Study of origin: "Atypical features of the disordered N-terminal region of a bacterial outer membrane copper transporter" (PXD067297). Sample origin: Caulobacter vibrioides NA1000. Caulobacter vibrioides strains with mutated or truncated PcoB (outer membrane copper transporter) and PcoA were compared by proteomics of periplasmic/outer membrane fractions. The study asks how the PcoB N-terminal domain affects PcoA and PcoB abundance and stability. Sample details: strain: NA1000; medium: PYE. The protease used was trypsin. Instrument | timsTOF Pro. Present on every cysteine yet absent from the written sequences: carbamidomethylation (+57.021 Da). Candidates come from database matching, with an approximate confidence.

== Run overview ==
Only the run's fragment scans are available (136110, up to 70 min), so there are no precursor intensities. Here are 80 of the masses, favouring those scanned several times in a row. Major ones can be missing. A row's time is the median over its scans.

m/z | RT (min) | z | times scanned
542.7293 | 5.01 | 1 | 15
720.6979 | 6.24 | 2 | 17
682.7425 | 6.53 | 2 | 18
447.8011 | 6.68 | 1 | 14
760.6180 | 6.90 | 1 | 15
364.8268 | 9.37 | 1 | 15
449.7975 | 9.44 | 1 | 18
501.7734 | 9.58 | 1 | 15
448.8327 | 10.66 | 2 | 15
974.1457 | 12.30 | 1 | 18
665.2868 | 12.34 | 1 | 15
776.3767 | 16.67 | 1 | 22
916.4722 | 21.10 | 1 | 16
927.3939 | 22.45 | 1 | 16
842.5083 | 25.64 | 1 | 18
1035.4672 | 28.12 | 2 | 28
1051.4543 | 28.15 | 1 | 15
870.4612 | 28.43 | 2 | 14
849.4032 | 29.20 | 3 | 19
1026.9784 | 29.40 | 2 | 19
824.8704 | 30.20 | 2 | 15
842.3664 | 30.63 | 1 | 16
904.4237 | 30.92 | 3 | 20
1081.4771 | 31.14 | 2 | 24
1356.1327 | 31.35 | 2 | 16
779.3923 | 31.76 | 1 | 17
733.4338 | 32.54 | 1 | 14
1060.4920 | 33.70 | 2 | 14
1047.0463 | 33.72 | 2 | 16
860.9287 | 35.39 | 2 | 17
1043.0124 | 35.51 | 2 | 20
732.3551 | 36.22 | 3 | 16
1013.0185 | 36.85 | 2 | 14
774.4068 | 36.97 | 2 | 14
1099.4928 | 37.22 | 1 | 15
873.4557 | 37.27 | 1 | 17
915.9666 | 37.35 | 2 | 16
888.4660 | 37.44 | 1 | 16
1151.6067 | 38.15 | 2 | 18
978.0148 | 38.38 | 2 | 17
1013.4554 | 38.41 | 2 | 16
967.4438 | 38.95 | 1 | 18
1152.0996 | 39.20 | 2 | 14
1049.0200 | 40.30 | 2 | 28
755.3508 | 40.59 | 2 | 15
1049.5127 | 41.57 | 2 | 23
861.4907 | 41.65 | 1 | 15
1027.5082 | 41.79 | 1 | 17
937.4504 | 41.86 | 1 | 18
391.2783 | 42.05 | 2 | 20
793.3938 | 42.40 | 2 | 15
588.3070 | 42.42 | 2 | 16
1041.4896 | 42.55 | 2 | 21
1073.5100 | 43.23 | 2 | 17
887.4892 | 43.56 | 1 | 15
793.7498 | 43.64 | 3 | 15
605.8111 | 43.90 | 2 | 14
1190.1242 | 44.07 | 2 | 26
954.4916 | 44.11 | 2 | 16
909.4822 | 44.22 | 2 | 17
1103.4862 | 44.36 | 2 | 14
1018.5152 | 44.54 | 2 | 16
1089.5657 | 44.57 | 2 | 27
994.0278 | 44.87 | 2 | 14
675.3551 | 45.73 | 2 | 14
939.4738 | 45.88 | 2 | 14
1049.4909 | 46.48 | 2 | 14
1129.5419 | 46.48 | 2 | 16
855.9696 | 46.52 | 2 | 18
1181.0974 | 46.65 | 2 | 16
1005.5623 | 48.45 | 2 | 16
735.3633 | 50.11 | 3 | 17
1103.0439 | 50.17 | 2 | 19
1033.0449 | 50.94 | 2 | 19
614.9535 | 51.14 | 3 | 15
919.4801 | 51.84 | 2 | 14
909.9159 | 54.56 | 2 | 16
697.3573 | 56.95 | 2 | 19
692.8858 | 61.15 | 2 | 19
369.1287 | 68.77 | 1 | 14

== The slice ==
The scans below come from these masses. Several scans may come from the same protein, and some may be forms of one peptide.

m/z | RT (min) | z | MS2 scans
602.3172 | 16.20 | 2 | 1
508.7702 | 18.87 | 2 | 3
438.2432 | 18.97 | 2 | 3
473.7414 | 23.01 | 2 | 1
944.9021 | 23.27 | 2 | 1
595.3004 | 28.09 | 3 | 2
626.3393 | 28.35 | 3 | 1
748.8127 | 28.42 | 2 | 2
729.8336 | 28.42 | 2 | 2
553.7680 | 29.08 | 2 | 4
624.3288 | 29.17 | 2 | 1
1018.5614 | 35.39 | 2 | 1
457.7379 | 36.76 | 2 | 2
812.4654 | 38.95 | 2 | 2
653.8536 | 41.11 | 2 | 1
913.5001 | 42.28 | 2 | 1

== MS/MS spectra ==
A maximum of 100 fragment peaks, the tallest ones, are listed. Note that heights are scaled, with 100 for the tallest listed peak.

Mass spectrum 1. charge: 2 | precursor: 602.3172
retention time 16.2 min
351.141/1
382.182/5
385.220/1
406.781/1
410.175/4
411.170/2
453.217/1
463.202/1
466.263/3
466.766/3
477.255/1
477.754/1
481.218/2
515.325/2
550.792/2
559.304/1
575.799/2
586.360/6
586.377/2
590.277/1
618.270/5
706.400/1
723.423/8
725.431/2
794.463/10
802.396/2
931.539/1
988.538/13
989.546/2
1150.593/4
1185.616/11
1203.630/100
Ranked matches: {"SQGHAHALNLR": "99%"}
Protein: Ketol-acid reductoisomerase (NADP(+)) (ilvC, B8GXW2)
Peak identities: a(4) at 382.182; y(3)-17 at 385.220; b(4) at 410.175; a(5) at 453.217; b(5)-18 at 463.202; y(8)^2 at 466.263; b(5) at 481.218; y(4) at 515.325; y(5) at 586.360; a(6) at 590.277; b(6) at 618.270; y(6)-17 at 706.400; y(6) at 723.423; y(7) at 794.463; b(8) at 802.396; y(8) at 931.539; y(9) at 988.538; y(9) iso1 at 989.546; precursor at 1203.630

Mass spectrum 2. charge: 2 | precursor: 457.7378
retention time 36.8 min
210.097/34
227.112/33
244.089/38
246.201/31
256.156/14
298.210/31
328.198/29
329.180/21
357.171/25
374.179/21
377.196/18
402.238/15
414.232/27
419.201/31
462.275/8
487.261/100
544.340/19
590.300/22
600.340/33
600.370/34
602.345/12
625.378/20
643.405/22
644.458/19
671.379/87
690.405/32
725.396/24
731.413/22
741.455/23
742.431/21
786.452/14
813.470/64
Ranked matches: {"DGAALLFAH": "99%"}
Protein: Ketol-acid reductoisomerase (NADP(+)) (ilvC, B8GXW2)
Peak identities: y(2) at 227.112; b(3) at 244.089; int(ALL) at 298.210; y(3) at 374.179; y(4) at 487.261; y(5) at 600.340; y(6) at 671.379

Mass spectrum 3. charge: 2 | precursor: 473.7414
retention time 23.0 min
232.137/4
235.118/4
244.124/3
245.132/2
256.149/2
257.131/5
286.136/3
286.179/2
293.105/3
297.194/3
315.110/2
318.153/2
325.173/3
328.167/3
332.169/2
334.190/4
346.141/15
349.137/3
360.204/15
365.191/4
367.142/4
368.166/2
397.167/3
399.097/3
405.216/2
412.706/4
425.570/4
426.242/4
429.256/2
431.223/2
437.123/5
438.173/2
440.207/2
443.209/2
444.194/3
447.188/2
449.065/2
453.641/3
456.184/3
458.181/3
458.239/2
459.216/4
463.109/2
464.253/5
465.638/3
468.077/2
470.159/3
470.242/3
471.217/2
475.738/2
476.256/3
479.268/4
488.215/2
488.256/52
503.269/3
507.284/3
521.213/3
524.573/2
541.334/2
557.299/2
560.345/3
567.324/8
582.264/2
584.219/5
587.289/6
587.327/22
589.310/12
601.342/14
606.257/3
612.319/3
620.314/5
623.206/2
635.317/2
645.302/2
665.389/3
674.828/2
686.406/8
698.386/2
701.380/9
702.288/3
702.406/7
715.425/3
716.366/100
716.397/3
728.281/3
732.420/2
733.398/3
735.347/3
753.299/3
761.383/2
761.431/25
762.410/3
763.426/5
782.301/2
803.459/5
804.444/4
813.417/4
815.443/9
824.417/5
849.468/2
Ranked matches: {"MVDLGAGAGR": "99%"}
Protein: ArsR family/SAM-dependent transcriptional regulator (CCNA_02225, A0A0H3C9V6)
Peak identities: y(2) at 232.137; a(3) at 318.153; b(3) at 346.141; y(4) at 360.204; y(6) at 488.256; b(6) at 587.289; y(7) at 601.342; y(8) at 716.366; y(9) at 815.443

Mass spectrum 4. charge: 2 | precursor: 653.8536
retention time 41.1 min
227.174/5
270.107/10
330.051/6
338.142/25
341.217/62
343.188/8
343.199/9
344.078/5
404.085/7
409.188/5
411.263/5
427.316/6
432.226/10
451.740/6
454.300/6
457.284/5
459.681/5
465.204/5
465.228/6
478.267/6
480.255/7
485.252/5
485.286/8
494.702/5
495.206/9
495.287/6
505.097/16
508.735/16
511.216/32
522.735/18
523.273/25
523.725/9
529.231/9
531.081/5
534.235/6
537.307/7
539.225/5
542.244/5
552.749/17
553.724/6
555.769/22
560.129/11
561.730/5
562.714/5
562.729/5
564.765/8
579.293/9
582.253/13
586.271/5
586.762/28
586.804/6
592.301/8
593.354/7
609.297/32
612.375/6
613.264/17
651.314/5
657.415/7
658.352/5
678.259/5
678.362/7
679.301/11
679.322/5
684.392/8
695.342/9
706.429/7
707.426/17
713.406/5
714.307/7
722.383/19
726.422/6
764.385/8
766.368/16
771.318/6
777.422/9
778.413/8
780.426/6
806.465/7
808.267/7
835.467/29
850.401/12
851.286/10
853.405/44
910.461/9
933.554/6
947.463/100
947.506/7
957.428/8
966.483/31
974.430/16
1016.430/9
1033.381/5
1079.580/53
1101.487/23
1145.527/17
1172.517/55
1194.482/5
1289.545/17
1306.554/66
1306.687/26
Ranked matches: {"VQLLSALAHEPE": "99%"}
Protein: ABC transporter ATP-binding protein (CCNA_03408, A0A0H3CC83)
Peak identities: b(3) at 341.217; int(SALA) at 343.199; b(4) at 454.300; y(4) at 511.216; y(5) at 582.253; b(6) at 612.375; y(6) at 695.342; y(7) at 766.368; y(8) at 853.405; b(9) at 933.554; y(9) at 966.483; y(10) at 1079.580

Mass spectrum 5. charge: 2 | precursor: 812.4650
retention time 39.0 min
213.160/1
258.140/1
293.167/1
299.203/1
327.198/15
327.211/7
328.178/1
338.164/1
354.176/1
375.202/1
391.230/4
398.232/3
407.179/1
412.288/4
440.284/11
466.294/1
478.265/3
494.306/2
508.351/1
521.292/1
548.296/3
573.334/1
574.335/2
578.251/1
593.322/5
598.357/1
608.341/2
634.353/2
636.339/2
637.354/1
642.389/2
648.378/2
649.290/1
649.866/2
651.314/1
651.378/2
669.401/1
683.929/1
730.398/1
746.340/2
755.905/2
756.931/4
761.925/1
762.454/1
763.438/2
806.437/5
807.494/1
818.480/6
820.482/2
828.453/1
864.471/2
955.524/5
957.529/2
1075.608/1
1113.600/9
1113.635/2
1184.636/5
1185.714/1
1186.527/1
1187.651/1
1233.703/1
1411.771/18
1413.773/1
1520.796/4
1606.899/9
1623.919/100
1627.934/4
Ranked matches: {"IVNIASAHGLVASPFK": "99%"}
Protein: D-xylose 1-dehydrogenase (CCNA_03495, A0A0H3CDF4)
Peak identities: b(2) at 213.160; a(3) at 299.203; b(3) at 327.198; y(3) at 391.230; a(4) at 412.288; b(4) at 440.284; y(4) at 478.265; b(5)-17 at 494.306; y(11)-18^2 at 548.296; b(6) at 598.357; b(13)-18^2 at 608.341; y(6) at 648.378; b(7)-18 at 651.378; b(7) at 669.401; b(15)-18^2 at 730.398; b(8) at 806.437; y(8) at 818.480; y(9) at 955.524; b(11) at 1075.608; y(11) at 1113.600; y(12) at 1184.636; b(13) at 1233.703; y(14) at 1411.771; precursor at 1623.919

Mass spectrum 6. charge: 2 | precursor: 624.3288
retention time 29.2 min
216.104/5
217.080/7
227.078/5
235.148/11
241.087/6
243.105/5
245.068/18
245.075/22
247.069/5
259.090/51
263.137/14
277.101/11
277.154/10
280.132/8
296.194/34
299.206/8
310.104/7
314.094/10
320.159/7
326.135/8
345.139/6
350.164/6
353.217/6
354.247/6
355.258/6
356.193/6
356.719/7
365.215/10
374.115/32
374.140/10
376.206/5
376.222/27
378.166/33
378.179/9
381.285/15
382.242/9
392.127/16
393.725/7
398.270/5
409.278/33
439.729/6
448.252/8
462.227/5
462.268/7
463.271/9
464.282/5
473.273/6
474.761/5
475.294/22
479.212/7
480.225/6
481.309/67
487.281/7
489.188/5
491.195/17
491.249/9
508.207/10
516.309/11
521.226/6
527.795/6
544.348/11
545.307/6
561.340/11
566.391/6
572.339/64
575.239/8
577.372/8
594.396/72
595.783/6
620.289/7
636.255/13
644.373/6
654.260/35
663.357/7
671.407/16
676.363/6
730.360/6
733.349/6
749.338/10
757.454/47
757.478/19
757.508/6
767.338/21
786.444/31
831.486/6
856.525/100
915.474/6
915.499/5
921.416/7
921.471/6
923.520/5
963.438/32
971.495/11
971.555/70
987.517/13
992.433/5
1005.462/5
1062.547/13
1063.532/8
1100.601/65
Ranked matches: {"GKPVVIYVDEE": "99%"}
Protein: Uncharacterized protein (CCNA_00923, A0A0H3C4Y4)
Peak identities: int(DE-28) at 217.080; int(DE) at 245.075; y(2)-18 at 259.090; int(YV) at 263.137; y(2) at 277.101; int(IY) at 277.154; int(PVV) at 296.194; a(4) at 354.247; b(4)-17 at 365.215; y(3)-18 at 374.115; int(VIY) at 376.222; int(YVD) at 378.166; b(4) at 382.242; y(3) at 392.127; int(PVVI) at 409.278; b(5)-17 at 464.282; b(5) at 481.309; y(4) at 491.195; int(IYVD) at 491.249; int(PVVIY) at 572.339; b(6)-17 at 577.372; b(6) at 594.396; y(5)-18 at 636.255; y(5) at 654.260; int(PVVIYV) at 671.407; y(6)-18 at 749.338; b(7) at 757.454; y(6) at 767.338; b(8) at 856.525; b(9) at 971.555; b(10) at 1100.601

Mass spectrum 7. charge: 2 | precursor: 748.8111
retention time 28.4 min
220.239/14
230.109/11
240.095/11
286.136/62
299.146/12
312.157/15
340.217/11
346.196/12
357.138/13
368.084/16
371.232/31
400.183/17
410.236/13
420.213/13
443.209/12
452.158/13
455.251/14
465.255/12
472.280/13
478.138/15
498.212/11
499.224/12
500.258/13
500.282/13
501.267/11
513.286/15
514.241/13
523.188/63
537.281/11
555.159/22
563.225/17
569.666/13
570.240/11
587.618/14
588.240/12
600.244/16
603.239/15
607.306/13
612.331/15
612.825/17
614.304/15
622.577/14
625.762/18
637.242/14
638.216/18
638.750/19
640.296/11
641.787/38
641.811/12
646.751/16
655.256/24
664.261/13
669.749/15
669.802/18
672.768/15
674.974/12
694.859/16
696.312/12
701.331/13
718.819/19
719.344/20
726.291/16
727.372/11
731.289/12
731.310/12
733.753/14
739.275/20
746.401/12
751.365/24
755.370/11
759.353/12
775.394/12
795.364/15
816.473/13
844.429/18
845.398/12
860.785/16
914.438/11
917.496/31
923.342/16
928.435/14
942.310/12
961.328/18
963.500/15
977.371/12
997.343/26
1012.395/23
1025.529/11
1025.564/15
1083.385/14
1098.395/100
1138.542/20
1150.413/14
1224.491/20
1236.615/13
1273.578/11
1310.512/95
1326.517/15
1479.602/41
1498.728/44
Ranked matches: {"GIDITEETDPNSPA, carrying a potassium ion in place of a proton (+37.956 Da) at an undetermined site": "90%"}
Protein: Amino acid permease (CCNA_01242, A0A0H3C7N3)
Peak identities: b(3) at 286.136; y(6) at 638.216; y(7) at 739.275; y(9) at 997.343; b(9) at 1012.395; y(10) at 1098.395; b(12) at 1310.512; y(12) at 1326.517

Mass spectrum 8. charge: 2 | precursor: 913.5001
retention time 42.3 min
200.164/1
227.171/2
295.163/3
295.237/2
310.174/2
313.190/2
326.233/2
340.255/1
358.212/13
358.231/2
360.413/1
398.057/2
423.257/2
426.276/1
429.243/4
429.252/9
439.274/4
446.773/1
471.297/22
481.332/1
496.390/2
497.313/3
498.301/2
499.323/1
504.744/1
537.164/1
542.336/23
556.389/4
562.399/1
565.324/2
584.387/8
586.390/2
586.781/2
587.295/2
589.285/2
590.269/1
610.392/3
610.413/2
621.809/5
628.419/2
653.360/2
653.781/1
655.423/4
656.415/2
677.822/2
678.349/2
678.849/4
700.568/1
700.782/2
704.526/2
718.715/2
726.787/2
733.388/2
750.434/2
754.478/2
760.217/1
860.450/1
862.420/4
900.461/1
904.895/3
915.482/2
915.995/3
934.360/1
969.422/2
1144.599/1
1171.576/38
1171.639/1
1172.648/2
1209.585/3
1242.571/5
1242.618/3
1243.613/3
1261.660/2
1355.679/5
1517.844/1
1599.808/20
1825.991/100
Ranked matches: {"LIMILAPDEHQAAIYK": "99%"}
Protein: Ketol-acid reductoisomerase (NADP(+)) (ilvC, B8GXW2)
Peak identities: b(2) at 227.171; y(2) at 310.174; b(3) at 358.212; y(3) at 423.257; int(MILA) at 429.252; b(4) at 471.297; a(5) at 556.389; y(5) at 565.324; b(5) at 584.387; y(11)^2 at 621.809; b(6) at 655.423; y(12)^2 at 678.349; y(10) at 1171.576; y(11) at 1242.618; y(11) iso1 at 1243.613; b(11) at 1261.660; y(12) at 1355.679; y(14) at 1599.808

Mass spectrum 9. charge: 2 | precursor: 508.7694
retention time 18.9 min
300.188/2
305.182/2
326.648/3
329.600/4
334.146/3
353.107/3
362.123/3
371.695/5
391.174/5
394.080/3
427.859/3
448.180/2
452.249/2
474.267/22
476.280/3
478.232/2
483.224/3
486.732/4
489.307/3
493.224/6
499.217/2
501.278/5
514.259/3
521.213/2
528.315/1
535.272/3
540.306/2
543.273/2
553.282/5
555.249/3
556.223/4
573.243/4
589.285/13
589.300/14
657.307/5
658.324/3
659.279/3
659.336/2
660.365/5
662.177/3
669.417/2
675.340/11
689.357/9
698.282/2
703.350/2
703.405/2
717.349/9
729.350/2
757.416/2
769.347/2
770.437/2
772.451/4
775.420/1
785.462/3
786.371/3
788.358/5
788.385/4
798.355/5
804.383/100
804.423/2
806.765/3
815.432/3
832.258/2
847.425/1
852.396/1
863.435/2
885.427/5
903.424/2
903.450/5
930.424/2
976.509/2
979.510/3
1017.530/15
Ranked matches: {"IVSQDGIRE": "99%"}
Protein: Uncharacterized protein (CCNA_00728, A0A0H3C6F9)
Peak identities: b(3) at 300.188; y(4) at 474.267; b(5) at 543.273; y(5) at 589.300; y(6) at 717.349; y(7)-18 at 786.371; y(7) at 804.383; y(8)-18 at 885.427; y(8) at 903.450

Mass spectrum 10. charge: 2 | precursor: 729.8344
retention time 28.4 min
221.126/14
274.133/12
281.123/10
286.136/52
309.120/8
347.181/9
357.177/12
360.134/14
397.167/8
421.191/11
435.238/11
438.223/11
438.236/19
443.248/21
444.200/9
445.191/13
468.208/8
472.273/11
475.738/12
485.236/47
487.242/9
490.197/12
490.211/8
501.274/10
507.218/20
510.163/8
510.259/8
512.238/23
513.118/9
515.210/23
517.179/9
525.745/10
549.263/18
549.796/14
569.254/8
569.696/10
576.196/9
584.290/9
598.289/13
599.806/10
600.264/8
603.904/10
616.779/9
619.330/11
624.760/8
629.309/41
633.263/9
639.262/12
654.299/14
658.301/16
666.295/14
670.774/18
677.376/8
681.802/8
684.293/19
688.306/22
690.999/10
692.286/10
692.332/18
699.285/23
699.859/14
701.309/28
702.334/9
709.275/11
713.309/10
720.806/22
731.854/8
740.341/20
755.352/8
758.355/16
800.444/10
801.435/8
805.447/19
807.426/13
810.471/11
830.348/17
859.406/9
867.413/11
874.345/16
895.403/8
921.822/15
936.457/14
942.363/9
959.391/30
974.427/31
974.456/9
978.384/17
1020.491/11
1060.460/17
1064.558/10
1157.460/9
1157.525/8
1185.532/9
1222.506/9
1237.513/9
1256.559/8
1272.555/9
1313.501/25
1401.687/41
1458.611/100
Compared with scan 7, this peptide measures about 37.95 Da lighter. Shared peaks include that scan's b(3). Shifted by that mass: that scan's b(9) to 974.427, b(12) to 1272.555, y(6) to 600.264, y(7) to 701.309, y(9) to 959.391.
Ranked matches: {"GIDITEETDPNSPA": "99%"}
Protein: Amino acid permease (CCNA_01242, A0A0H3C7N3)
Peak identities: b(3) at 286.136; int(IDIT) at 443.248; y(5)-17 at 468.208; y(5) at 485.236; y(6) at 600.264; b(6) at 629.309; y(7)-17 at 684.293; y(7) at 701.309; b(7)-18 at 740.341; b(7) at 758.355; y(8) at 830.348; b(8) at 859.406; y(9)-17 at 942.363; y(9) at 959.391; b(9) at 974.427; y(10) at 1060.460; a(11) at 1157.525; b(11) at 1185.532; b(12) at 1272.555

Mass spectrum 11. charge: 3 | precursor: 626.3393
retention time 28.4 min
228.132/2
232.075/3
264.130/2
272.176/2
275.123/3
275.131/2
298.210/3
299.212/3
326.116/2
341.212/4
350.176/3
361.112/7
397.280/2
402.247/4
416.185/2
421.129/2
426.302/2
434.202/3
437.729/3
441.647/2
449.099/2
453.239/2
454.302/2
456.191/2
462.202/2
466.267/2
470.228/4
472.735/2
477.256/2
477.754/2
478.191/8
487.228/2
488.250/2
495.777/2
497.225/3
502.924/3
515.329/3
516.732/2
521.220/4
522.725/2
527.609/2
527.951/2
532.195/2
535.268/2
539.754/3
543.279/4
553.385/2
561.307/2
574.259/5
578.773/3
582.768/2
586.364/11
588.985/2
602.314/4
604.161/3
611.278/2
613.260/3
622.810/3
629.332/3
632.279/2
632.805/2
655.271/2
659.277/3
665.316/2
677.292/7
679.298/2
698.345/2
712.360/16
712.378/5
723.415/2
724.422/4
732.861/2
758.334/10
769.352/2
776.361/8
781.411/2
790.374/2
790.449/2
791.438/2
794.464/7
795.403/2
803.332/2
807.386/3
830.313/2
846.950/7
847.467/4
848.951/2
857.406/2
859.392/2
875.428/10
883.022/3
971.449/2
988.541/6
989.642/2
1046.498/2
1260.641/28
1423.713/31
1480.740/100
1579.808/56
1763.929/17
Against scan 1, the neutral mass is about 673.38 Da heavier. Shared peaks include scan 1's y(4), y(5), y(6), y(7), y(8)^2 and y(9).
Ranked matches: {"IAIVGYGSQGHAHALNLR": "99%"}
Protein: Ketol-acid reductoisomerase (NADP(+)) (ilvC, B8GXW2)
Peak identities: int(LN) at 228.132; b(3) at 298.210; b(4) at 397.280; y(3) at 402.247; b(5) at 454.302; y(8)^2 at 466.267; y(4) at 515.329; y(5) at 586.364; y(11)^2 at 602.314; y(13)^2 at 712.360; y(6) at 723.415; y(15)-18^2 at 781.411; y(7) at 794.464; b(16)^2 at 795.403; y(16)^2 at 846.950; y(9) at 988.541; y(12) at 1260.641; y(13) at 1423.713; y(14) at 1480.740; y(15) at 1579.808; y(17) at 1763.929

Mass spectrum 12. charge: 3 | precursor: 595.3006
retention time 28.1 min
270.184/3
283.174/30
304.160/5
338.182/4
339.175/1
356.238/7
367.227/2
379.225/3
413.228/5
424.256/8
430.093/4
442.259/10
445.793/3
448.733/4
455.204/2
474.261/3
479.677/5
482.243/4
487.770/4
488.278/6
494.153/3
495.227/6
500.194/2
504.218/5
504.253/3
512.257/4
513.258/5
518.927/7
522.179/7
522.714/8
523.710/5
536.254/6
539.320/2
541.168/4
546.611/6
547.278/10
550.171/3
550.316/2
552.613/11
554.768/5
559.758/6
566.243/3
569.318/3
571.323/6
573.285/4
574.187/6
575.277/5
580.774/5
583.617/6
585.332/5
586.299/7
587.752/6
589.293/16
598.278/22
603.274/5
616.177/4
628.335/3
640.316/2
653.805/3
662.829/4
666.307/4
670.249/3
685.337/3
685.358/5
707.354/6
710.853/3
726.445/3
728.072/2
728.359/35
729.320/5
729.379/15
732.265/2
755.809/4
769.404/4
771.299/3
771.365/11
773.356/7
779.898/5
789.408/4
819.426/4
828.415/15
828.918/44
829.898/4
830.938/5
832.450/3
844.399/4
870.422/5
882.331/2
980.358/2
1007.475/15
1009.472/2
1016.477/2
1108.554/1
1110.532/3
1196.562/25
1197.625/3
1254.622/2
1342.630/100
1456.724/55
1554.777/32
Ranked matches: {"GATVLFSTHVMQHAER": "99%"}
Protein: ABC transporter ATP-binding protein (CCNA_03408, A0A0H3CC83)
Peak identities: y(2) at 304.160; int(THV) at 338.182; b(5)-18 at 424.256; b(5) at 442.259; b(9)-18^2 at 448.733; y(4)-17 at 495.227; y(8)^2 at 504.253; y(4) at 512.257; y(14)^3 at 552.613; y(9)^2 at 554.768; b(6)-18 at 571.323; precursor-18^3 at 589.293; y(10)^2 at 598.278; y(5) at 640.316; y(12)^2 at 728.359; y(6) at 771.365; y(14)-18^2 at 819.426; y(14)^2 at 828.415; y(7) at 870.422; y(8) at 1007.475; b(12)-18 at 1254.622; y(11) at 1342.630; y(13) at 1554.777

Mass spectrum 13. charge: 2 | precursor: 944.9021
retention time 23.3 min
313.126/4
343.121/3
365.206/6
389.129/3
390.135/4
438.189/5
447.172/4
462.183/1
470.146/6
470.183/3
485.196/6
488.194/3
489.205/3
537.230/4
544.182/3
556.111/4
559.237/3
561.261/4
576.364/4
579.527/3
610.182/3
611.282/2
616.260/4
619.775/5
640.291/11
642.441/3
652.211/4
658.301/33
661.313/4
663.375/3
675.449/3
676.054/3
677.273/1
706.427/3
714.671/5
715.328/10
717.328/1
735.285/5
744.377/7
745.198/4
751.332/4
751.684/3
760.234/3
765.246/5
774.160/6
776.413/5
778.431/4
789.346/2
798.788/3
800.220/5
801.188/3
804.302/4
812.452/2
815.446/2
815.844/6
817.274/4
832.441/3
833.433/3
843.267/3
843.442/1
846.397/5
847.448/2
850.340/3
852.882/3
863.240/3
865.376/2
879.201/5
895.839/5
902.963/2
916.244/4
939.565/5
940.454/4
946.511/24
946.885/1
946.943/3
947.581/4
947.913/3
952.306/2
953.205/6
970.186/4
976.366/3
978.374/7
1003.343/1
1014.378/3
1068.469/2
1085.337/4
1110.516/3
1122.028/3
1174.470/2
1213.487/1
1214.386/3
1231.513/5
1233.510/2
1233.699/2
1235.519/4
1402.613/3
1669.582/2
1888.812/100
Ranked matches: {"GESDVAVGPVEGDEDREE": "85%"}
Protein: Cell development regulator SpmY (spmY, A0A0H3C7R4)
Peak identities: b(4) at 389.129; b(5)-18 at 470.183; b(5) at 488.194; b(6) at 559.237; y(11)^2 at 616.260; b(7)-18 at 640.291; b(7) at 658.301; y(5) at 677.273; b(8) at 715.328; y(8) at 978.374; y(10) at 1174.470; y(11)-18 at 1213.487; y(11) at 1231.513; precursor at 1888.812

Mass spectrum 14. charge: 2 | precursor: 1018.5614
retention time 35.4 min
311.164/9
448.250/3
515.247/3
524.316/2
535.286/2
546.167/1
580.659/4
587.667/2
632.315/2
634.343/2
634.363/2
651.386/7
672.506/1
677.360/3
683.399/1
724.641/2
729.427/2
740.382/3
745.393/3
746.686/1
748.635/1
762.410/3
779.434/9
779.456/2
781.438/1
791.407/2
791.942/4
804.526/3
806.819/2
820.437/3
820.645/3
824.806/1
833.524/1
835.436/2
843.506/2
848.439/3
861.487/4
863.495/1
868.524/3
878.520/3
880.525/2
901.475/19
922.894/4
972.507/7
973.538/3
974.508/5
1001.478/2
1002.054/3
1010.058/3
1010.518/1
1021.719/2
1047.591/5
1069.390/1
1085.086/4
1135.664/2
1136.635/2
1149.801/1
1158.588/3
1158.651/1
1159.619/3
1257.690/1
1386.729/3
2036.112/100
Ranked matches: {"LLNNPVQVSVAPQATTVER": "90%"}
Protein: DEAD-box ATP-dependent RNA helicase RhpA (CCNA_00878, A0A0H3C5T6)
Peak identities: b(5)-17 at 535.286; b(6)-17 at 634.363; b(6) at 651.386; b(7)-17 at 762.410; b(7) at 779.434; y(16)^2 at 848.439; b(8)-17 at 861.487; b(8) at 878.520; y(8) at 901.475; y(9) at 972.507; precursor-17^2 at 1010.058; b(10)-17 at 1047.591; b(11) at 1135.664; y(12) at 1257.690; precursor at 2036.112

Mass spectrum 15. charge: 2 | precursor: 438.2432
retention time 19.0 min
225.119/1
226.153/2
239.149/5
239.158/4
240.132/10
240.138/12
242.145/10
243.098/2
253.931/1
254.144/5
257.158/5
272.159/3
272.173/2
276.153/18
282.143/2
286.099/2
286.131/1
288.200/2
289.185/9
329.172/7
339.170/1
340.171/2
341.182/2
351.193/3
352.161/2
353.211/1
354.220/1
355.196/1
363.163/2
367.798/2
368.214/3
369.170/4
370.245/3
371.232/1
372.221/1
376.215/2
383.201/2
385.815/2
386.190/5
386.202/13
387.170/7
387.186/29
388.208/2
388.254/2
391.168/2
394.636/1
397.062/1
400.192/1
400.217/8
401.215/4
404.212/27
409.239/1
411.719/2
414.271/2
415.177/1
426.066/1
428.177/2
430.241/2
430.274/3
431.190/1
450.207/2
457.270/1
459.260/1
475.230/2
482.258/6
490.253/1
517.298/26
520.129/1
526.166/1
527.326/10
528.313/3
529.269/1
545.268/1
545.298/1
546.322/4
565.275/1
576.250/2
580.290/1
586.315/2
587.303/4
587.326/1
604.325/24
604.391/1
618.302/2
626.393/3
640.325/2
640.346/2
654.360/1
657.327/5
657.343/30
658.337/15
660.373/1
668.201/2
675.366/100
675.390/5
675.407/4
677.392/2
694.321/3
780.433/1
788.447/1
Ranked matches: {"SIASIQKE": "99%"}
Protein: Amino acid permease (CCNA_01242, A0A0H3C7N3)
Peak identities: int(QK) at 257.158; b(3) at 272.159; y(2) at 276.153; b(4)-18 at 341.182; int(IQK) at 370.245; y(3)-18 at 386.202; y(3)-17 at 387.186; int(ASIQ) at 400.217; y(3) at 404.212; y(4) at 517.298; y(5)-18 at 586.315; y(5)-17 at 587.303; y(5) at 604.325; y(6)-17 at 658.337; y(6) at 675.366; y(7) at 788.447

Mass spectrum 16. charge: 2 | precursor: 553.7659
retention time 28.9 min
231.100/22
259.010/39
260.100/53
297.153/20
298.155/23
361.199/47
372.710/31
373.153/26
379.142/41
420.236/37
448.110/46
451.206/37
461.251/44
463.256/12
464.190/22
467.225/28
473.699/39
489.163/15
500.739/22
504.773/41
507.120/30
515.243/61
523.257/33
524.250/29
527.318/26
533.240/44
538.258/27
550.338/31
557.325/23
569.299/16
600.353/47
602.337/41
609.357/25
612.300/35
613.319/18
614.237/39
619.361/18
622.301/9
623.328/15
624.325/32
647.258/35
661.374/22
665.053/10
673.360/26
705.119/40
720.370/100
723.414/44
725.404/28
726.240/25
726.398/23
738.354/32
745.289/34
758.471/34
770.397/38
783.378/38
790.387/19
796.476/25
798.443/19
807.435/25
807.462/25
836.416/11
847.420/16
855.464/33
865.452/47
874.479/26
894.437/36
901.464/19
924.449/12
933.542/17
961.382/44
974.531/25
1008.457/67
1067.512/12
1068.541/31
Ranked matches: {"VDGDPYVWR": "60%"}
Protein: Uncharacterized protein (CCNA_00923, A0A0H3C4Y4), if the peptide is right
Peak identities: y(2) at 361.199; y(4) at 623.328; b(6) at 647.258; y(5) at 720.370

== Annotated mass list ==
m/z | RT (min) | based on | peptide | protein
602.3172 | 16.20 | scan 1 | SQGHAHALNLR | ilvC
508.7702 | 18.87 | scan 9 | IVSQDGIRE | Uncharacterized protein (A0A0H3C6F9)
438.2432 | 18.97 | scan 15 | SIASIQKE | Amino acid permease (A0A0H3C7N3)
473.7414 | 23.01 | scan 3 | MVDLGAGAGR | ArsR family/SAM-dependent transcriptional regulator (A0A0H3C9V6)
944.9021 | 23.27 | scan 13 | GESDVAVGPVEGDEDREE | spmY
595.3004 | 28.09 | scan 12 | GATVLFSTHVMQHAER | ABC transporter ATP-binding protein (A0A0H3CC83)
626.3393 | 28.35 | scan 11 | IAIVGYGSQGHAHALNLR | ilvC
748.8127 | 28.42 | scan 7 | GIDITEETDPNSPA with a potassium ion in place of a proton (+37.956 Da) (unlocalised) | Amino acid permease (A0A0H3C7N3)
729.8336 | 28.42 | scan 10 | GIDITEETDPNSPA | Amino acid permease (A0A0H3C7N3)
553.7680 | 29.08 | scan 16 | VDGDPYVWR (uncertain) | Uncharacterized protein (A0A0H3C4Y4), if the peptide is right
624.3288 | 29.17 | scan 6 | GKPVVIYVDEE | Uncharacterized protein (A0A0H3C4Y4)
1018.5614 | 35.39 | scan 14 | LLNNPVQVSVAPQATTVER | DEAD-box ATP-dependent RNA helicase RhpA (A0A0H3C5T6)
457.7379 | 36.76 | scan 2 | DGAALLFAH | ilvC
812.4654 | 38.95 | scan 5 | IVNIASAHGLVASPFK | D-xylose 1-dehydrogenase (A0A0H3CDF4)
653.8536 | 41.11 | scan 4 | VQLLSALAHEPE | ABC transporter ATP-binding protein (A0A0H3CC83)
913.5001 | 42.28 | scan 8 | LIMILAPDEHQAAIYK | ilvC

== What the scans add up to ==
- Scans 1, 2, 8 and 11: 4 peptides of Ketol-acid reductoisomerase (NADP(+)) (ilvC, B8GXW2). These scans cover residues 19-36, 76-91 and 100-108 of its 339 residues.
- Scans 4 and 12: 2 peptides of ABC transporter ATP-binding protein (CCNA_03408, A0A0H3CC83). These scans cover residues 141-152 and 182-197 of its 305 residues.
- Scans 7, 10 and 15: 2 peptides of Amino acid permease (CCNA_01242, A0A0H3C7N3). These scans cover residues 11-18 and 518-531 of its 531 residues.